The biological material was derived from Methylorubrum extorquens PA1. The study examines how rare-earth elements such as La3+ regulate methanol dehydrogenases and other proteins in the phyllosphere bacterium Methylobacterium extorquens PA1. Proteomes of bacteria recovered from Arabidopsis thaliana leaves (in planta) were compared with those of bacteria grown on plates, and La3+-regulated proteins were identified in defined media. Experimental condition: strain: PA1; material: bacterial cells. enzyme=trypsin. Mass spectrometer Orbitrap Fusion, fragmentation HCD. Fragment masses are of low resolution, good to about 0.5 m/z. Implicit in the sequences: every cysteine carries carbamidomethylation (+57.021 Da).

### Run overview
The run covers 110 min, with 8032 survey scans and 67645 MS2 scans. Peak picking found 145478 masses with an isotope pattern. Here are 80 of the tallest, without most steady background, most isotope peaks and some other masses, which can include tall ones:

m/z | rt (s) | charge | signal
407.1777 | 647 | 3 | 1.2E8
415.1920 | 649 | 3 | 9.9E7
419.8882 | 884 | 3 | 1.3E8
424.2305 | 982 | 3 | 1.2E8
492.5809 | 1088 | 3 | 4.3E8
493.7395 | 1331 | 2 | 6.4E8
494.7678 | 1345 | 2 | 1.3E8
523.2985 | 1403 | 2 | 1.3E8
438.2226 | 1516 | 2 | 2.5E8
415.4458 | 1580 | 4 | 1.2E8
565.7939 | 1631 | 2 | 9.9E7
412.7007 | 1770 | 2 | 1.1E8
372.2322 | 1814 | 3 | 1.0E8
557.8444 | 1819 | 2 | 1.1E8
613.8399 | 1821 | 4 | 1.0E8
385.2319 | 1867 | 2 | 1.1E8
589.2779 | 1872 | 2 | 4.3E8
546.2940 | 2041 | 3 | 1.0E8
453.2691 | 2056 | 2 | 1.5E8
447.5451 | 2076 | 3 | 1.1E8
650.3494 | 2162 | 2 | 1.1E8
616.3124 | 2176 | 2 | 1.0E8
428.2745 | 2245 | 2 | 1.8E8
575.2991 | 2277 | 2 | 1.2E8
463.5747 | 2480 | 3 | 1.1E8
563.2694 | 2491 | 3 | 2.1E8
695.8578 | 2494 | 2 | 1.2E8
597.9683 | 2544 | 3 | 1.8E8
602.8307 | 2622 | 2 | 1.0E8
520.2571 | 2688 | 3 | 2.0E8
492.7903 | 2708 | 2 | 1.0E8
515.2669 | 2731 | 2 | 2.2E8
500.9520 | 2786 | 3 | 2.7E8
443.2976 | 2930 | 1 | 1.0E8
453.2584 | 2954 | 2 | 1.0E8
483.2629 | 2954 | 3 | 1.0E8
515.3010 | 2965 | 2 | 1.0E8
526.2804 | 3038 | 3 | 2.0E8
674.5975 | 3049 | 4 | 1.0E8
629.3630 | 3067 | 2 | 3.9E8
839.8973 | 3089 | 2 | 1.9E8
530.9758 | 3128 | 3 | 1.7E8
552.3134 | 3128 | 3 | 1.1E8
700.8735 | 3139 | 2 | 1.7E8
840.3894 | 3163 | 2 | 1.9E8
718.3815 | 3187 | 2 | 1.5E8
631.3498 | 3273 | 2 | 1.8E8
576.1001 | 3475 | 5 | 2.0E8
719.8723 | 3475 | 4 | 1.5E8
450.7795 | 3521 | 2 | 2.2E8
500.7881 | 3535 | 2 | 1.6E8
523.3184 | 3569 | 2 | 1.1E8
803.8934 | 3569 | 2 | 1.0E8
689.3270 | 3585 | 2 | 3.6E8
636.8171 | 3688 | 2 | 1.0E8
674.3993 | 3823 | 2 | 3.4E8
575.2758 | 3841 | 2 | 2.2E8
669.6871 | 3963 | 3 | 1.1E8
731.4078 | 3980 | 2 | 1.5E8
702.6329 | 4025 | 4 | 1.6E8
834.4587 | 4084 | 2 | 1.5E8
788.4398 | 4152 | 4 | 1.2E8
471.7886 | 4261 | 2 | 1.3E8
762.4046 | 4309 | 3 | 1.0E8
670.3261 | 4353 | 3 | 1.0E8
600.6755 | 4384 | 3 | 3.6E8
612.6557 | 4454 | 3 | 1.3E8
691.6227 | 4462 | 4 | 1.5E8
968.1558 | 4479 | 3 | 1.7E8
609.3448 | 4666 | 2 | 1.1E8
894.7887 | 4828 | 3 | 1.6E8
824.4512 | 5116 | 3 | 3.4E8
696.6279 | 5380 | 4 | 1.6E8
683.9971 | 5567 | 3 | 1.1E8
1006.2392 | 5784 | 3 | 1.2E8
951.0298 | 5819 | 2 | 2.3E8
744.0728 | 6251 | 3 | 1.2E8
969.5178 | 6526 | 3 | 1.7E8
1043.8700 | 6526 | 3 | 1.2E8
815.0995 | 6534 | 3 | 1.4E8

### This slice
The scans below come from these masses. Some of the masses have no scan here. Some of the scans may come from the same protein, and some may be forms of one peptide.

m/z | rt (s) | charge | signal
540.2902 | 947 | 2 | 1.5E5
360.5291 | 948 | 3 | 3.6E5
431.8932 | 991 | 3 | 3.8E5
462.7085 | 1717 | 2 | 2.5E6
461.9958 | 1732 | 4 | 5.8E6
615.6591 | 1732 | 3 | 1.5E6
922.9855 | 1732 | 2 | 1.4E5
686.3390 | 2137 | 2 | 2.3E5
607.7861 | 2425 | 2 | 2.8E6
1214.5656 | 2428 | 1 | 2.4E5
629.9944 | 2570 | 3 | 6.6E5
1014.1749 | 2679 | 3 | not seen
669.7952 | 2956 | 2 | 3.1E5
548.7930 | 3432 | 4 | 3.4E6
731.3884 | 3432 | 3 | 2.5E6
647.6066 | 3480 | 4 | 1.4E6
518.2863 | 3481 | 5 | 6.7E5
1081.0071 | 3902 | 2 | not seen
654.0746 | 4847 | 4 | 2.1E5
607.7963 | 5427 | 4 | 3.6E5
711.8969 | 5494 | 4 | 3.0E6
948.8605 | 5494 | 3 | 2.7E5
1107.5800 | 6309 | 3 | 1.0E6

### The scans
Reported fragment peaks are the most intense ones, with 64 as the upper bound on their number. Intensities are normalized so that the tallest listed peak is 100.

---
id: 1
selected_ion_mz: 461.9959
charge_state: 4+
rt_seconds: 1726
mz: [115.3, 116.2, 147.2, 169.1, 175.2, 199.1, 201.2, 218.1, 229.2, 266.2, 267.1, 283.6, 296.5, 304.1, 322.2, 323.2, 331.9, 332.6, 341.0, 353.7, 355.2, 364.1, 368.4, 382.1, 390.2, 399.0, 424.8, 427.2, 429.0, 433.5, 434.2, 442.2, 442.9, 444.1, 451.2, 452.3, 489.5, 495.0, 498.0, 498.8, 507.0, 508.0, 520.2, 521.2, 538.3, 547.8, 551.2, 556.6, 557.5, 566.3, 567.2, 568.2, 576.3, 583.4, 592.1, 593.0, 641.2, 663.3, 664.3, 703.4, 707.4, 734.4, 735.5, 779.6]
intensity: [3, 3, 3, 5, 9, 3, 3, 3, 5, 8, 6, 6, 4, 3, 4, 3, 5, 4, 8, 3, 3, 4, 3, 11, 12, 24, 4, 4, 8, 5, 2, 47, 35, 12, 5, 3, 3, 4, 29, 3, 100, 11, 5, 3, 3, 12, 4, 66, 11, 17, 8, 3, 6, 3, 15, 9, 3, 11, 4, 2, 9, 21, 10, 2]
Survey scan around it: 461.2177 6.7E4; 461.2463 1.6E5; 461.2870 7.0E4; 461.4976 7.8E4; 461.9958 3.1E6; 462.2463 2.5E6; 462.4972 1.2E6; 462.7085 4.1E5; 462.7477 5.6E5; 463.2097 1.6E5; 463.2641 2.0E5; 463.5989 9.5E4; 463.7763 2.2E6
Peak labels: 175.2 = y1 +R | 399.0 = y7++ | 442.2 = y8++ +S | 507.0 = y9++ +E | 556.6 = y10++ +V | 322.2 = b3 +ALH | 451.2 = b4 +E | 566.3 = b5 +D | 663.3 = b6 +P | 734.4 = b7 +A | 498.0 = y9-H2O++ | 592.1 = y11++ or y16+++ | 567.2 = b5 isotope | 664.3 = b6 isotope | 735.5 = b7 isotope
Candidate sequences: {"ALHEDPAVESPVRPATR": "near certain, 99%"}
Protein: Uncharacterized protein (Mchl_4870, B7KSG7, Methylorubrum extorquens)

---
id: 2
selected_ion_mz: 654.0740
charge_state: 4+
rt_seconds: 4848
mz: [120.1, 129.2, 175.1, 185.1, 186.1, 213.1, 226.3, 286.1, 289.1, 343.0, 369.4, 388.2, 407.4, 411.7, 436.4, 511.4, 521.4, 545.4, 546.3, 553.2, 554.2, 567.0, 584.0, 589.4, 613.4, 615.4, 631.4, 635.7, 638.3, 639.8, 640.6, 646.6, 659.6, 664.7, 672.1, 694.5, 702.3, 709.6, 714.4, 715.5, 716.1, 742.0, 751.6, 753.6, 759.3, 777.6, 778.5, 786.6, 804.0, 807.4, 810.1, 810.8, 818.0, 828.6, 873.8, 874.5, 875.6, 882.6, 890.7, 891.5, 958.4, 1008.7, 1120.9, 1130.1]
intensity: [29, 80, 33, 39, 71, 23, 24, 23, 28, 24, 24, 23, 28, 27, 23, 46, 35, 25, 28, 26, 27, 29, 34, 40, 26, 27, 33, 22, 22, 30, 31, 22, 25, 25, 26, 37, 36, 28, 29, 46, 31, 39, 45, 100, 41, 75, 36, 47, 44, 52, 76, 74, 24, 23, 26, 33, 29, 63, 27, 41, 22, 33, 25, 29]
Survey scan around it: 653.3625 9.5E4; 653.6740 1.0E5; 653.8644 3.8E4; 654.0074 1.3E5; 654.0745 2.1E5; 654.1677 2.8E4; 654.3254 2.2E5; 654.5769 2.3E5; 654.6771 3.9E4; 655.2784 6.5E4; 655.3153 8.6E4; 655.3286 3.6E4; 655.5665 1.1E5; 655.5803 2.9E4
Peak labels: 175.1 = y1 +R | 545.4 = y4 +LQE | 407.4 = y6++ +HM | 521.4 = y8++ +LD | 659.6 = y10++ +FE | 751.6 = y12++ +IA | 882.6 = y14++ +FD | 1008.7 = y16++ +DH | 753.6 = y18+++ +IE | 810.1 = y20+++ +AV | 186.1 = b2 +GK | 129.2 = b3++ +A | 613.4 = b11++ | 286.1 = y2-H2O | 786.6 = y19+++ or b14++ | 120.1 = imm. F
Candidate sequences: {"GKAVIEDHFDIAFELDHMLQER": "near certain, 99%"}
Protein: UTP--glucose-1-phosphate uridylyltransferase (Mchl_3598, B7KVL0, Methylorubrum extorquens)

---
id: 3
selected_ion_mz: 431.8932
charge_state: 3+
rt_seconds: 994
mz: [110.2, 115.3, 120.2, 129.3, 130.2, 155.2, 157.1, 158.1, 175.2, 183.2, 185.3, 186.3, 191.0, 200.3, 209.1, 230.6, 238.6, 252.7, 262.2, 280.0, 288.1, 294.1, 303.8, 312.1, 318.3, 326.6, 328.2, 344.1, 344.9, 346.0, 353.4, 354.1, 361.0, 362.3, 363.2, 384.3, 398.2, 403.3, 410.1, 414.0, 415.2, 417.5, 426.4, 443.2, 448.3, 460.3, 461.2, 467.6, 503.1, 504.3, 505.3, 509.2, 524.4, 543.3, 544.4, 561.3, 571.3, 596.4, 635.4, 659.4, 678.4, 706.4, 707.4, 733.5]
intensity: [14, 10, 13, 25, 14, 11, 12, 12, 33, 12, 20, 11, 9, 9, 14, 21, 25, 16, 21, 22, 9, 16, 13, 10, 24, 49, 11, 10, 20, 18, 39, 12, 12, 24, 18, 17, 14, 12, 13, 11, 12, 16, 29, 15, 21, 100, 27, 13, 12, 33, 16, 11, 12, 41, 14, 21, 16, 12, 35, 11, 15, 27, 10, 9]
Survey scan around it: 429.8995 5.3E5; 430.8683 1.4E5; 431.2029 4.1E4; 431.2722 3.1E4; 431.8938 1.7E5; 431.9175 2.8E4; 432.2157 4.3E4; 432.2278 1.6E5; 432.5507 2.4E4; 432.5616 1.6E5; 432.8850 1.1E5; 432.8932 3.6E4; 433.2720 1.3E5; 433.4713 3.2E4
Peak labels: 175.2 = y1 +R | 460.3 = y4 +PGM | 659.4 = y6 +AQ | 294.1 = b2 +HR | 504.3 = b4 +PL | 252.7 = b4++ | 635.4 = b5 +M | 318.3 = b5++ | 706.4 = b6 +A | 353.4 = b6++ | 157.1 = y1-H2O | 158.1 = y1-NH3 | 288.1 = y2-H2O | 461.2 = y4 isotope | 707.4 = b6 isotope
Candidate sequences: {"HRPLMAQPGMR": "near certain, 99%"}
Protein: 8-amino-7-oxononanoate synthase (BK022_21670, A0A1S1P097, Methylorubrum extorquens)

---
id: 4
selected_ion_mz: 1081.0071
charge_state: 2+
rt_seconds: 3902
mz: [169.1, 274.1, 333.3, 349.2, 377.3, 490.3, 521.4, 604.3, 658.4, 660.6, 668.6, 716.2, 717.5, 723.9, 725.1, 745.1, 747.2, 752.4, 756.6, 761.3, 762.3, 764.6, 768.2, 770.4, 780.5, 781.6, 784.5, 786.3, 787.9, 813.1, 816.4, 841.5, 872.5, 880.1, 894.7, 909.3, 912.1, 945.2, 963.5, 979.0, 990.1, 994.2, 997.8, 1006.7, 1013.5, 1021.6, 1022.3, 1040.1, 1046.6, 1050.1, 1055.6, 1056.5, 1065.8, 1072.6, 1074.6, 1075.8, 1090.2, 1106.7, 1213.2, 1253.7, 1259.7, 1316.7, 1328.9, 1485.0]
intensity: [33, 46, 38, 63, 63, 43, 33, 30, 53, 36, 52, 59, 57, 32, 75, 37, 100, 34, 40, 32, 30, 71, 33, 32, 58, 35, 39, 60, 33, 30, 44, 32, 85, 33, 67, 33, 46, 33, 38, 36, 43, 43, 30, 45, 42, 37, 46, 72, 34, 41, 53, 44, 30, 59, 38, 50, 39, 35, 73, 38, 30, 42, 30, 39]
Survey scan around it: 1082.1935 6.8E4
Peak labels: 274.1 = y2 +VR | 658.4 = y6 | 786.3 = y7 +Q | 1055.6 = y10 +PDG | 1259.7 = y12 +GF | 377.3 = b4 | 490.3 = b5 +I | 604.3 = b6 +N | 717.5 = b7 +L | 1106.7 = b11 | 1056.5 = y10 isotope
Candidate sequences: {"(-17.03)-QHGAINLGQGFPDGQGPDDVR": "near certain, 98%"}
Protein: 8-amino-7-oxononanoate synthase (BK022_21670, A0A1S1P097, Methylorubrum extorquens)

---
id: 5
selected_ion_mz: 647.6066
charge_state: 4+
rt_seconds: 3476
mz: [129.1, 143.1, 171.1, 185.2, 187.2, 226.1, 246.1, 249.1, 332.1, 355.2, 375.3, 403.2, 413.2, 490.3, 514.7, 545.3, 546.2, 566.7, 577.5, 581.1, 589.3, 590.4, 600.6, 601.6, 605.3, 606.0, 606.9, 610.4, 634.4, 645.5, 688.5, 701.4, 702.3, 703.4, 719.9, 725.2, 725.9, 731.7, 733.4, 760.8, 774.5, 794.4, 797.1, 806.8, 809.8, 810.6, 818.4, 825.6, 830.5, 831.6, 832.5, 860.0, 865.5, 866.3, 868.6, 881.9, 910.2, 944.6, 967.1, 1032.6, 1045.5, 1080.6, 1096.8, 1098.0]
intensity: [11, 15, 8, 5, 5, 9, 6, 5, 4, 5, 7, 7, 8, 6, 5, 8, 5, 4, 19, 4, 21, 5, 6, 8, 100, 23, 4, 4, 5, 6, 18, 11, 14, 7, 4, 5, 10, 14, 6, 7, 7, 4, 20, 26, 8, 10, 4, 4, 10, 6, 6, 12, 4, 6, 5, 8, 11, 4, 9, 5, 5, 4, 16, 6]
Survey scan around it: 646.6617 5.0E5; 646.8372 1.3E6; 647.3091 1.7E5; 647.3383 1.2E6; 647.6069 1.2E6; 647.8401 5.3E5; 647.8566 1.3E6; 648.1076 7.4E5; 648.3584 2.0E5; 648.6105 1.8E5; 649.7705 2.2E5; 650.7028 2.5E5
Peak labels: 246.1 = y2 +AR | 375.3 = y3 +E | 490.3 = y4 +D | 589.3 = y5 +V | 688.5 = y6 +V | 825.6 = y7 +H | 413.2 = y7++ | 860.0 = y15++ | 910.2 = y16++ +T | 1096.8 = y19++ +EML | 731.7 = y19+++ | 806.8 = y21+++ +PK | 171.1 = b2 +AV | 881.9 = b16++ | 143.1 = a2 | 590.4 = y5 isotope
Candidate sequences: {"AVPKEMLTVVDRPVVQHVVDEAR": "near certain, 99%"}
Protein: UTP--glucose-1-phosphate uridylyltransferase (Mchl_3598, B7KVL0, Methylorubrum extorquens)

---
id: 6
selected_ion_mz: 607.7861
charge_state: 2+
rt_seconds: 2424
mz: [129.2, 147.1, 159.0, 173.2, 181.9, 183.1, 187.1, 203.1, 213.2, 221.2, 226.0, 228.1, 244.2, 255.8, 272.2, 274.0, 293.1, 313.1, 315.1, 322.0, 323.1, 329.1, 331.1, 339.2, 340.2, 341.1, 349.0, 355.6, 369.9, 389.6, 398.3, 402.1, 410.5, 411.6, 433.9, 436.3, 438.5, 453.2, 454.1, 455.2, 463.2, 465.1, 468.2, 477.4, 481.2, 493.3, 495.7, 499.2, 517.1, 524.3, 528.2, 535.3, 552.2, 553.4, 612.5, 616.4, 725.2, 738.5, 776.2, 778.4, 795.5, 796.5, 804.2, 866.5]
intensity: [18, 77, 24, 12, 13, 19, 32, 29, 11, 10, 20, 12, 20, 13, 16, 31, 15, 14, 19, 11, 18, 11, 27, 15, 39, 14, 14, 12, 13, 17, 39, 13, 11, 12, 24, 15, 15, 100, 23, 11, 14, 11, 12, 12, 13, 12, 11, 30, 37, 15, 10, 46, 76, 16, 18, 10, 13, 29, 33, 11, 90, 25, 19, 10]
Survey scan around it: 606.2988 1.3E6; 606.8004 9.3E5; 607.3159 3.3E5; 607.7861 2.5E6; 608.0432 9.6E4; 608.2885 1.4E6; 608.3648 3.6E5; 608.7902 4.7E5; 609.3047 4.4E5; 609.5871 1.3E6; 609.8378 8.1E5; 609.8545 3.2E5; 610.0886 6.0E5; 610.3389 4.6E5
Peak labels: 147.1 = y2 +AG | 349.0 = y4 +SD | 340.2 = b3 +NPQ | 453.2 = b4 +L | 552.2 = b5 +V | 738.5 = b7 +GE | 795.5 = b8 +G | 866.5 = b9 +A | 402.1 = y5-H2O | 322.0 = b3-H2O | 323.1 = b3-NH3 | 436.3 = b4-NH3 | 535.3 = b5-NH3 | 778.4 = b8-NH3 | 524.3 = a5 | 454.1 = b4 isotope | 553.4 = b5 isotope | 796.5 = b8 isotope
Candidate sequences: {"NPQLVGEGASDAG": "near certain, 99%"}
Protein: Uncharacterized protein (Mchl_4870, B7KSG7, Methylorubrum extorquens)

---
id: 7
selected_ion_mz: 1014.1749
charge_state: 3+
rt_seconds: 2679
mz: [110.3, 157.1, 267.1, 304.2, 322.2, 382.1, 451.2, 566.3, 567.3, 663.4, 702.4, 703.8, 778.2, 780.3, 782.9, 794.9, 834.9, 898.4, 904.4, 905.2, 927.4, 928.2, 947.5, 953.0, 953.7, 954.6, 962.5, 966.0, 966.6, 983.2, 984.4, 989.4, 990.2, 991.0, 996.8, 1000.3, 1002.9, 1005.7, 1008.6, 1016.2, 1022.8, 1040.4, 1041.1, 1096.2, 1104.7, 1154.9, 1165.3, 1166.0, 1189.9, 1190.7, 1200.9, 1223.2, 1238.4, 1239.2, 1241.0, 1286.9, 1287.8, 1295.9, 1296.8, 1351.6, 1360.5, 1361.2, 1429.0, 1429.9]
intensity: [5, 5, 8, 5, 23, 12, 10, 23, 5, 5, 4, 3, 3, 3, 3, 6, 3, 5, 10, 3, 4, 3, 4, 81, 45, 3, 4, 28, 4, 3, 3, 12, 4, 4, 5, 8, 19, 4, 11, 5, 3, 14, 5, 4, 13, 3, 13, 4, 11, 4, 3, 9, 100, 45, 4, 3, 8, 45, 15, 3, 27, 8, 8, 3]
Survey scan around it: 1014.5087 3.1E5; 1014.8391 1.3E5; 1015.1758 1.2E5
Against scan 1, the neutral mass is about 1195.55 Da heavier. The peaks in common include that scan's b3, b4 and b5. Moved by the same mass, divided by the ion's charge: that scan's y7++ to 996.8 (y20++ here), y8++ to 1040.4 (y21++ here), y9++ to 1104.7 (y22++ here).
Peak labels: 996.8 = y20++ | 1040.4 = y21++ +S | 1104.7 = y22++ +E | 1238.4 = y25++ +PAV | 1295.9 = y26++ +D | 1360.5 = y27++ +E | 1429.0 = y28++ +H | 953.0 = y28+++ | 322.2 = b3 +ALH | 451.2 = b4 +E | 566.3 = b5 +D | 962.5 = b9 | 966.0 = b28+++ | 989.4 = b29+++ +A | 304.2 = b3-H2O | 905.2 = b17-H2O++ | 157.1 = a2 | 1189.9 = b22++ or y24++ | 1008.6 = prec-H2O+++ | 110.3 = imm. H | 567.3 = b5 isotope
Candidate sequences: {"ALHEDPAVESPVRPATRNPQLVGEGASDAG": "very likely, 90%"}
Protein: Uncharacterized protein (Mchl_4870, B7KSG7, Methylorubrum extorquens)

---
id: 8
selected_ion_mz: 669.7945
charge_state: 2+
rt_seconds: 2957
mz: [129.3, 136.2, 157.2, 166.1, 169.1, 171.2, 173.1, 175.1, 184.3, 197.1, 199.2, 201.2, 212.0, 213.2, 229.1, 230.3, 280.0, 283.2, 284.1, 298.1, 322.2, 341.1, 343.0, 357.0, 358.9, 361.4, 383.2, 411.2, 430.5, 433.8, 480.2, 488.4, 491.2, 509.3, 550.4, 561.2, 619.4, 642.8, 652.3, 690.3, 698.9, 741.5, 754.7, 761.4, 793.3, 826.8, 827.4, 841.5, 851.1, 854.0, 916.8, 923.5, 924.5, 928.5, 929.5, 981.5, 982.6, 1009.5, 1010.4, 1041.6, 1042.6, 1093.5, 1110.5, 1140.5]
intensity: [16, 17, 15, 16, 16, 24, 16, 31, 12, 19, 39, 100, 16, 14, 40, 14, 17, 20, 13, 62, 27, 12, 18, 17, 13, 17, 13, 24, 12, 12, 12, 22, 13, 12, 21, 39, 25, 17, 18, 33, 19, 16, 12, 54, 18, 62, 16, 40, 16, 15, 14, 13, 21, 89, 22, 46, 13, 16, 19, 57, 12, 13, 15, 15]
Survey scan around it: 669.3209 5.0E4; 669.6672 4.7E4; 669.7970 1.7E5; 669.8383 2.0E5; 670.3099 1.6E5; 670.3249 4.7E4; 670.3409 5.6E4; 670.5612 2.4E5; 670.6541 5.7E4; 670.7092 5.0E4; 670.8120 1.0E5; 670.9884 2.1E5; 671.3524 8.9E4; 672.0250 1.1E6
Peak labels: 175.1 = y1 +R | 361.4 = y3 +GE | 561.2 = y5 +EA | 690.3 = y6 +E | 761.4 = y7 +A | 924.5 = y8 +Y | 981.5 = y9 +G | 1110.5 = y10 +E | 229.1 = b2 +DL | 157.2 = y1-H2O | 1093.5 = y10-NH3 | 201.2 = a2 | 136.2 = imm. Y | 982.6 = y9 isotope
Candidate sequences: {"DLEGYAEEAGER": "near certain, 99%"}
Protein: Uncharacterized protein (Mchl_4870, B7KSG7, Methylorubrum extorquens)

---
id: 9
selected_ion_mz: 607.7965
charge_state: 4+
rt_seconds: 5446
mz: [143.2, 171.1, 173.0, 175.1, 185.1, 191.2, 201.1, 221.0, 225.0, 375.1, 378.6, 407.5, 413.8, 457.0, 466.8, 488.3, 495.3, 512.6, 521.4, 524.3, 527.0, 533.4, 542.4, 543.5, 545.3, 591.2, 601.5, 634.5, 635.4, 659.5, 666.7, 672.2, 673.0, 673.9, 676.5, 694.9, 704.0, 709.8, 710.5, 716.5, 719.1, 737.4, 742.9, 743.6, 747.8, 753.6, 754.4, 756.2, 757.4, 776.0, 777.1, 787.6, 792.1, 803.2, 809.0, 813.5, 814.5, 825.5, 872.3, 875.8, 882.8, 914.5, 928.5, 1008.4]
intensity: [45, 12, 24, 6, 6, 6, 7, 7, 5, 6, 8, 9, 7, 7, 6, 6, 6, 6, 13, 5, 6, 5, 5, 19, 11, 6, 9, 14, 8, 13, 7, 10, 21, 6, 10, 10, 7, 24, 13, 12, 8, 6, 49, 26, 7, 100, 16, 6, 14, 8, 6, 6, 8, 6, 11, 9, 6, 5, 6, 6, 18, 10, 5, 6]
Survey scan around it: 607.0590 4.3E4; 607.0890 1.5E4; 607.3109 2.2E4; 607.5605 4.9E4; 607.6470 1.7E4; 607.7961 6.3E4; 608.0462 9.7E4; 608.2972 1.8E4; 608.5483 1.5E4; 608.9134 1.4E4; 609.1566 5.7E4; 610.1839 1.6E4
Relative to scan 2, the neutral mass is about 185.11 Da lighter. The peaks in common include that scan's y1, y4, y10++, y14++, y16++ and y18+++.
Peak labels: 175.1 = y1 +R | 545.3 = y4 +LQE | 676.5 = y5 +M | 813.5 = y6 +H | 928.5 = y7 +D | 659.5 = y10++ +FEL | 882.8 = y14++ | 634.5 = y15+++ +H | 1008.4 = y16++ +D | 753.6 = y18+++ +IE | 171.1 = b2 +AV | 143.2 = a2
Candidate sequences: {"AVIEDHFDIAFELDHMLQER": "near certain, 99%"}
Protein: UTP--glucose-1-phosphate uridylyltransferase (Mchl_3598, B7KVL0, Methylorubrum extorquens)

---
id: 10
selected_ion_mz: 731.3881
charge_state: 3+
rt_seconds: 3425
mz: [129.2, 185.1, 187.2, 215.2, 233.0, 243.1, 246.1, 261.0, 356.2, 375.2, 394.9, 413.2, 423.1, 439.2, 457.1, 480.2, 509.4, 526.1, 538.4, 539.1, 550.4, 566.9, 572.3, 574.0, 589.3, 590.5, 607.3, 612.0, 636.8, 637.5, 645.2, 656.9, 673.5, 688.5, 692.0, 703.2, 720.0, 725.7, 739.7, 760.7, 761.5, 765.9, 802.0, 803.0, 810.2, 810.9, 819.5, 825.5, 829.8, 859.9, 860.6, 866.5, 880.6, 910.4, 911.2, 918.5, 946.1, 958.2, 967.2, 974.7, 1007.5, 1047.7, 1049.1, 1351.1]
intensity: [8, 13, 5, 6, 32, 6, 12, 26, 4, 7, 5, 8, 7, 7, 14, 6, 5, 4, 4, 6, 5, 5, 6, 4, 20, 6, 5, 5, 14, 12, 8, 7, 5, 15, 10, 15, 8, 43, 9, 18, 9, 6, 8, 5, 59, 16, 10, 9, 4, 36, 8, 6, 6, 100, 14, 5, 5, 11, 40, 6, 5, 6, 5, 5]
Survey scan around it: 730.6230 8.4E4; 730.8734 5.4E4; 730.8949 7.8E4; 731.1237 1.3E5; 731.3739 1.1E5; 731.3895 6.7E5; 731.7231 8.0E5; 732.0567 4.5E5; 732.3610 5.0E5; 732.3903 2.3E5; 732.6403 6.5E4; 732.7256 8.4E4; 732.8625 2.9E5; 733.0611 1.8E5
Compared with scan 5, the neutral mass is about 395.25 Da lighter. Shared peaks include that scan's y2, y3, y5, y6, y7, y7++, y15++ and y16++.
Peak labels: 246.1 = y2 +AR | 375.2 = y3 +E | 589.3 = y5 +VD | 688.5 = y6 +V | 825.5 = y7 +H | 413.2 = y7++ | 703.2 = y12++ | 760.7 = y13++ +D | 810.2 = y14++ +V | 859.9 = y15++ +V | 910.4 = y16++ +T | 261.0 = b2 +EM | 572.3 = y5-NH3 | 243.1 = b2-H2O | 356.2 = b3-H2O | 457.1 = b4-H2O | 233.0 = a2 | 725.7 = prec-H2O+++ | 590.5 = y5 isotope
Candidate sequences: {"EMLTVVDRPVVQHVVDEAR": "near certain, 99%"}
Protein: UTP--glucose-1-phosphate uridylyltransferase (Mchl_3598, B7KVL0, Methylorubrum extorquens)

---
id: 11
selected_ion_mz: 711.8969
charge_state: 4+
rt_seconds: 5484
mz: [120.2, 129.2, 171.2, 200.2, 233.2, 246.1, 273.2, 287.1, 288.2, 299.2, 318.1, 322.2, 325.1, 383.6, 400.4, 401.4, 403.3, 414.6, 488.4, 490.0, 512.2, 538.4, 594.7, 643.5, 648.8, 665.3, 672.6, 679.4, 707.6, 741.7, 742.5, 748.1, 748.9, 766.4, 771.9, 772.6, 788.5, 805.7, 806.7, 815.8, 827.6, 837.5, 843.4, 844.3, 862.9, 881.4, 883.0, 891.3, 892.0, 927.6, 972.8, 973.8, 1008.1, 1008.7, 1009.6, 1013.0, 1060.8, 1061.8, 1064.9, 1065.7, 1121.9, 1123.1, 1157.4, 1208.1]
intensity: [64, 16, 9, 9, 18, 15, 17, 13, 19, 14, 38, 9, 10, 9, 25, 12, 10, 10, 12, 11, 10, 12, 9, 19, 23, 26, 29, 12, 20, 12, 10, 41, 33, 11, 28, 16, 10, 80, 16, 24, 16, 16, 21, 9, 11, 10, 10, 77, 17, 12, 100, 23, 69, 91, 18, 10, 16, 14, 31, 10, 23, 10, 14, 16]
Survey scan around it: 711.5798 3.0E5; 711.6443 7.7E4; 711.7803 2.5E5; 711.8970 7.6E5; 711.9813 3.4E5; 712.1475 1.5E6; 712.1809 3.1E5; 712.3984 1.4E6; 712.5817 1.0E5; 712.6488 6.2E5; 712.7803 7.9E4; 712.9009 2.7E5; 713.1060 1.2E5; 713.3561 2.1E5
Peak labels: 288.2 = y2 +IR | 488.4 = y4 +AE | 741.7 = y13++ | 862.9 = y15++ +LE | 891.3 = y16++ +G | 594.7 = y16+++ | 972.8 = y17++ +Y | 1008.1 = y18++ +A | 672.6 = y18+++ | 1064.9 = y19++ +L | 748.1 = y20+++ +N | 1157.4 = y21++ +A | 1208.1 = y22++ +T | 843.4 = y23+++ +L | 171.2 = b2 +IG | 318.1 = b3 +F | 400.4 = y3-NH3 | 805.7 = y22+++ or y14++ | 1121.9 = y20++ or b11 | 707.6 = prec-H2O++++ | 120.2 = imm. F
Candidate sequences: {"IGFLTANLAYGLERPELADALKAEIR": "near certain, 99%"}
Protein: UTP--glucose-1-phosphate uridylyltransferase (Mchl_3598, B7KVL0, Methylorubrum extorquens)

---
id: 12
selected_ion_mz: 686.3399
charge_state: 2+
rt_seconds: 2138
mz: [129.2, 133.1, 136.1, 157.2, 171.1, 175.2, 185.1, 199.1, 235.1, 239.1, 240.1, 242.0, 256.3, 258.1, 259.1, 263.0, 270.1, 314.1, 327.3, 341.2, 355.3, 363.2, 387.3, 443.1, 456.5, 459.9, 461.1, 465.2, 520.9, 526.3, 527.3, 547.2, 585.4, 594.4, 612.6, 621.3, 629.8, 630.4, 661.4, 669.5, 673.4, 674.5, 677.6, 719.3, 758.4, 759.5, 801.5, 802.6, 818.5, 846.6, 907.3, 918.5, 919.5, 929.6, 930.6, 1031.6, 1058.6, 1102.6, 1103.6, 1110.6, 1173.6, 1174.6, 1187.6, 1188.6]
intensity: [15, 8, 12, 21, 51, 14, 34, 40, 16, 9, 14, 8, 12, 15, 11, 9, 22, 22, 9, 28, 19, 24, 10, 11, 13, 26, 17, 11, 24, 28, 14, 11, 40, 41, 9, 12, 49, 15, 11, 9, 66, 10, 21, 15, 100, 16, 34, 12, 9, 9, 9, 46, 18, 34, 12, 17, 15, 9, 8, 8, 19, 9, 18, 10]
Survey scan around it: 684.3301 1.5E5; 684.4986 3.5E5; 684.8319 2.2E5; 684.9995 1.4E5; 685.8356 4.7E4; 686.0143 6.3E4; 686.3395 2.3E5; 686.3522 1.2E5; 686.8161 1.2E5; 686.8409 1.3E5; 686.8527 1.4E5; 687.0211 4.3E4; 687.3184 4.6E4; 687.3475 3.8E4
Peak labels: 175.2 = y1 +R | 363.2 = y3 +GM | 526.3 = y4 +Y | 673.4 = y5 +F | 801.5 = y6 +K | 929.6 = y7 +Q | 1058.6 = y8 +E | 1187.6 = y9 +E | 594.4 = y9++ | 629.8 = y10++ +A | 185.1 = b2 +LA | 314.1 = b3 +E | 443.1 = b4 +E | 846.6 = b7 +QKF | 585.4 = y9-H2O++ | 818.5 = a7 | 157.2 = a2 or y1-H2O | 677.6 = prec-H2O++ | 136.1 = imm. Y | 674.5 = y5 isotope | 802.6 = y6 isotope | 930.6 = y7 isotope | 1188.6 = y9 isotope
Candidate sequences: {"LAEEQKFYGMR": "near certain, 99%"}
Protein: UTP--glucose-1-phosphate uridylyltransferase (Mchl_3598, B7KVL0, Methylorubrum extorquens)

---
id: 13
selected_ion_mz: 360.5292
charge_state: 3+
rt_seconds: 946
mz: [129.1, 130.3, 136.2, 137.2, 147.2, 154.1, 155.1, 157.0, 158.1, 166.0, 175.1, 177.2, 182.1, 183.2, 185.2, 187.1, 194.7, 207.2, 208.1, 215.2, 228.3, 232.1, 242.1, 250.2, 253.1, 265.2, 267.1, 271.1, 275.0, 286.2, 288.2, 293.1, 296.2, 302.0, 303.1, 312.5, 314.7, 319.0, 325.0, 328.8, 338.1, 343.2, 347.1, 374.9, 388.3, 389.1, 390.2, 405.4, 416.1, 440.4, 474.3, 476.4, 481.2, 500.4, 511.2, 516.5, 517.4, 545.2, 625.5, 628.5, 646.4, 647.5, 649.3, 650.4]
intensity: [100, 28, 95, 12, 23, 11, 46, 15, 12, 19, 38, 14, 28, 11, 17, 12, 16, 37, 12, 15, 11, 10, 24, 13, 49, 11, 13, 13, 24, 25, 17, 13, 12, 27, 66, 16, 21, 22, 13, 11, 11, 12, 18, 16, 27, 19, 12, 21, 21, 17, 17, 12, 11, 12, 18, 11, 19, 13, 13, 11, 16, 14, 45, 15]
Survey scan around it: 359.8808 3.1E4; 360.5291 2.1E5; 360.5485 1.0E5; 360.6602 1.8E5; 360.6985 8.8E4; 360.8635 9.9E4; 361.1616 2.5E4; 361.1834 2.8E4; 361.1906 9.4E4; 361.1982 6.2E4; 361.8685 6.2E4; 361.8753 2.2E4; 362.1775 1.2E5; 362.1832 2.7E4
Peak labels: 147.2 = y1 +K | 388.3 = y3 +LK | 517.4 = y4 +E | 646.4 = y5 +E | 405.4 = y6++ +Y | 476.4 = y8++ +AA | 271.1 = b3 +QAA | 129.1 = y1-H2O | 253.1 = b3-H2O | 136.2 = imm. Y
Candidate sequences: {"QAAYEELKK": "near certain, 99%"}
Protein: UTP--glucose-1-phosphate uridylyltransferase (Mchl_3598, B7KVL0, Methylorubrum extorquens)

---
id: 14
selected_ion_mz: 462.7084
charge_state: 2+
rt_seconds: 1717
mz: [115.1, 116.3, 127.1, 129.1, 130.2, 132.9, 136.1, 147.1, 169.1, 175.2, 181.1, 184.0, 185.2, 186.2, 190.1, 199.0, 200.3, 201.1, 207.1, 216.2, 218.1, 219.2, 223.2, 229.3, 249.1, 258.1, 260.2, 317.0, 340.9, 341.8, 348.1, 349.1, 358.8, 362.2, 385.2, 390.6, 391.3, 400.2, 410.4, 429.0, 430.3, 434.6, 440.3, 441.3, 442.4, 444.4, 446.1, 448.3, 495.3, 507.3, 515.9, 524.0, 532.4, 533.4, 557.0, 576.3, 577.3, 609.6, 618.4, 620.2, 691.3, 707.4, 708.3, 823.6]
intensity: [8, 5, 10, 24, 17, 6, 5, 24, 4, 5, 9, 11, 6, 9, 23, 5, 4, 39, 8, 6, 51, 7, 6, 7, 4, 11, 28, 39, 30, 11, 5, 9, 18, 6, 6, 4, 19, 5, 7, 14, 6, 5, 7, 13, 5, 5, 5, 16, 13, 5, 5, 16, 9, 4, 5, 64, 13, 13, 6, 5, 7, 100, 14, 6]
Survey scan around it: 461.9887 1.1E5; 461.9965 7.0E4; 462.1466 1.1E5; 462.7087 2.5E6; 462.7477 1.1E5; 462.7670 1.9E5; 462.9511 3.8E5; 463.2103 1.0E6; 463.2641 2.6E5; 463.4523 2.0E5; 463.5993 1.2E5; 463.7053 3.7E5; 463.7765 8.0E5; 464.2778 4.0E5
Peak labels: 147.1 = y1 +K | 391.3 = y3 +ML | 576.3 = y5 +GQ | 707.4 = y6 +M | 218.1 = b2 +GC | 349.1 = b3 +M | 129.1 = y1-H2O | 190.1 = a2 | 260.2 = y2 or y4++ | 577.3 = y5 isotope | 708.3 = y6 isotope
Candidate sequences: {"GCMGQMLK": "near certain, 99%"}
Protein: UTP--glucose-1-phosphate uridylyltransferase (Mchl_3598, B7KVL0, Methylorubrum extorquens)

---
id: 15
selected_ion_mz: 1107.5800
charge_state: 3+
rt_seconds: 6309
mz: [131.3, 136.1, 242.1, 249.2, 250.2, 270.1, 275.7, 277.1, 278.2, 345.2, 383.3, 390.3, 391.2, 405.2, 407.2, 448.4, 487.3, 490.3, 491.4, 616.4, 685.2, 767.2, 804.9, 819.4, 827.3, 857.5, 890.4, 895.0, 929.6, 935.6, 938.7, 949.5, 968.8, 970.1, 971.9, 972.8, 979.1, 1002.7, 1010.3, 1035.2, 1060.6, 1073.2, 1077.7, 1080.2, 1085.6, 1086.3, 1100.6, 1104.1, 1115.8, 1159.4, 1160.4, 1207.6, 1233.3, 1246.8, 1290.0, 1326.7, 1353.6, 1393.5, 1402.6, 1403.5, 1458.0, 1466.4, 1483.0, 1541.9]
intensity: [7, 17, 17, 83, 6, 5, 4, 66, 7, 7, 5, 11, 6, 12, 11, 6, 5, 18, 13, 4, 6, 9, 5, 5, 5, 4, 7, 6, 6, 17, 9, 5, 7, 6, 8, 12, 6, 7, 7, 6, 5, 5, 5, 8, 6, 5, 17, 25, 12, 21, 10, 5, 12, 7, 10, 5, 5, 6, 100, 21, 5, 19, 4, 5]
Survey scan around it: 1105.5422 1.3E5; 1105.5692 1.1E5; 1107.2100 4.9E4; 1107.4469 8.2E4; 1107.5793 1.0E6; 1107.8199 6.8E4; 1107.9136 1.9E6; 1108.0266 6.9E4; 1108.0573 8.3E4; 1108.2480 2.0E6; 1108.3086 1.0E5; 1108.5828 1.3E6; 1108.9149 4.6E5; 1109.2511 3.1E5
Peak labels: 490.3 = y4 | 819.4 = y7 +LTD | 1060.6 = y9 +IQ | 1246.8 = y11 +GE | 767.2 = y15++ | 1002.7 = y19++ | 1115.8 = y21++ +IL | 1159.4 = y22++ +S | 1353.6 = y25++ +EIF | 1402.6 = y26++ +P | 935.6 = y26+++ | 1466.4 = y27++ +Q | 277.1 = b2 +YI | 390.3 = b3 +L | 857.5 = b7 | 895.0 = b15++ | 249.2 = a2 | 136.1 = imm. Y
Candidate sequences: {"YILQPEIFSILERGETGAGGEIQLTDAMIR": "very likely, 90%"}
Protein: UTP--glucose-1-phosphate uridylyltransferase (Mchl_3598, B7KVL0, Methylorubrum extorquens)

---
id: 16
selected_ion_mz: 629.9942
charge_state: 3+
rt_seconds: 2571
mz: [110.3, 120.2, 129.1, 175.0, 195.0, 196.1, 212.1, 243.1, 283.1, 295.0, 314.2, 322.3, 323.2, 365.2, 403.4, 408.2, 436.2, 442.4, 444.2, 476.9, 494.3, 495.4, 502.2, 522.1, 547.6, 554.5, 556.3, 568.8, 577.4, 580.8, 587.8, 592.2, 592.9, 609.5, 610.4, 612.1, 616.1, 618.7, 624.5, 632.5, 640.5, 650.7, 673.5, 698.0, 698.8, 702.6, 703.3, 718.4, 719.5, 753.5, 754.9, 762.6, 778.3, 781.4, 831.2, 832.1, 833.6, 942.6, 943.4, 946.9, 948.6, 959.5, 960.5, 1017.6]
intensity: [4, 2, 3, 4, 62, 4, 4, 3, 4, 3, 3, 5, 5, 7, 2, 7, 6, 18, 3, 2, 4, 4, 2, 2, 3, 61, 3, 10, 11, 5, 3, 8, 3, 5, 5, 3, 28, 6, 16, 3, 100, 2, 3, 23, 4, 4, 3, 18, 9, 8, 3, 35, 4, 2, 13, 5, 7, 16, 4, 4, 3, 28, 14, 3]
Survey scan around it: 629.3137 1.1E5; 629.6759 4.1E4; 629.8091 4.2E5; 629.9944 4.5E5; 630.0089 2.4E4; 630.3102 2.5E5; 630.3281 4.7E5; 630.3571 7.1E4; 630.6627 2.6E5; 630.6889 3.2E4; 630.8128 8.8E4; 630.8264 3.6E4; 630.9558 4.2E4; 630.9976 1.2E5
Against scan 1, this peptide measures about 43.01 Da heavier. Shared peaks include scan 1's y1 and y8++. Moved by the same mass: scan 1's b3 to 365.2.
Peak labels: 175.0 = y1 +R | 444.2 = y4 +PAT | 442.4 = y8++ | 640.5 = y12++ | 698.0 = y13++ +D | 762.6 = y14++ +E | 831.2 = y15++ +H | 554.5 = y15+++ | 365.2 = b3 +(+43.01)-ALH | 753.5 = y14-H2O++
Candidate sequences: {"(+43.01)-ALHEDPAVESPVRPATR": "likely, 75%"}
Protein: Uncharacterized protein (Mchl_4870, B7KSG7, Methylorubrum extorquens), if the peptide is right

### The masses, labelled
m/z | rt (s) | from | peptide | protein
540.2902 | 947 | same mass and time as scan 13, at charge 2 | QAAYEELKK | UTP--glucose-1-phosphate uridylyltransferase (B7KVL0)
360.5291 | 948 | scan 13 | QAAYEELKK | UTP--glucose-1-phosphate uridylyltransferase (B7KVL0)
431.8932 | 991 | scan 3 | HRPLMAQPGMR | 8-amino-7-oxononanoate synthase (A0A1S1P097)
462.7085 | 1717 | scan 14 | GCMGQMLK | UTP--glucose-1-phosphate uridylyltransferase (B7KVL0)
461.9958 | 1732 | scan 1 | ALHEDPAVESPVRPATR | Uncharacterized protein (B7KSG7)
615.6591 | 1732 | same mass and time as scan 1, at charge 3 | ALHEDPAVESPVRPATR | Uncharacterized protein (B7KSG7)
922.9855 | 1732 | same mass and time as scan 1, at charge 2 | ALHEDPAVESPVRPATR | Uncharacterized protein (B7KSG7)
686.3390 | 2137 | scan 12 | LAEEQKFYGMR | UTP--glucose-1-phosphate uridylyltransferase (B7KVL0)
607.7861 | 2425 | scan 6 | NPQLVGEGASDAG | Uncharacterized protein (B7KSG7)
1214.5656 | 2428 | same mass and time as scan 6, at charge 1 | NPQLVGEGASDAG | Uncharacterized protein (B7KSG7)
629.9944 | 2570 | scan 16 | (+43.01)-ALHEDPAVESPVRPATR (uncertain) | Uncharacterized protein (B7KSG7), if the peptide is right
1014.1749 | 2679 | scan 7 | ALHEDPAVESPVRPATRNPQLVGEGASDAG | Uncharacterized protein (B7KSG7)
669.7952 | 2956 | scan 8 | DLEGYAEEAGER | Uncharacterized protein (B7KSG7)
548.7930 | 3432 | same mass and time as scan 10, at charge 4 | EMLTVVDRPVVQHVVDEAR | UTP--glucose-1-phosphate uridylyltransferase (B7KVL0)
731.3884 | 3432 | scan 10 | EMLTVVDRPVVQHVVDEAR | UTP--glucose-1-phosphate uridylyltransferase (B7KVL0)
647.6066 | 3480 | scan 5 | AVPKEMLTVVDRPVVQHVVDEAR | UTP--glucose-1-phosphate uridylyltransferase (B7KVL0)
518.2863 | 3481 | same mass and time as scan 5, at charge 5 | AVPKEMLTVVDRPVVQHVVDEAR | UTP--glucose-1-phosphate uridylyltransferase (B7KVL0)
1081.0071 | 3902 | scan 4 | (-17.03)-QHGAINLGQGFPDGQGPDDVR | 8-amino-7-oxononanoate synthase (A0A1S1P097)
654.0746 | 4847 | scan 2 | GKAVIEDHFDIAFELDHMLQER | UTP--glucose-1-phosphate uridylyltransferase (B7KVL0)
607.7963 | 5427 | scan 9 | AVIEDHFDIAFELDHMLQER | UTP--glucose-1-phosphate uridylyltransferase (B7KVL0)
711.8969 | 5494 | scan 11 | IGFLTANLAYGLERPELADALKAEIR | UTP--glucose-1-phosphate uridylyltransferase (B7KVL0)
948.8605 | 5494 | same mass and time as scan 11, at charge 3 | IGFLTANLAYGLERPELADALKAEIR | UTP--glucose-1-phosphate uridylyltransferase (B7KVL0)
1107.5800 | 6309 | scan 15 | YILQPEIFSILERGETGAGGEIQLTDAMIR | UTP--glucose-1-phosphate uridylyltransferase (B7KVL0)

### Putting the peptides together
- Scans 1, 6, 7 and 8: 4 peptides of Uncharacterized protein (Mchl_4870, B7KSG7, Methylorubrum extorquens). These scans cover residues 48-59 and 67-96 of its 96 residues. Scan 16 may belong here too.
- Scans 2, 5, 9, 10, 11, 12, 13, 14 and 15: 9 peptides of UTP--glucose-1-phosphate uridylyltransferase (Mchl_3598, B7KVL0, Methylorubrum extorquens). These scans cover residues 29-51, 65-86, 89-97, 143-150, 210-250 and 262-287 of its 293 residues.
- Scans 3 and 4: 2 peptides of 8-amino-7-oxononanoate synthase (BK022_21670, A0A1S1P097, Methylorubrum extorquens). These scans cover residues 34-54 and 220-230 of its 394 residues.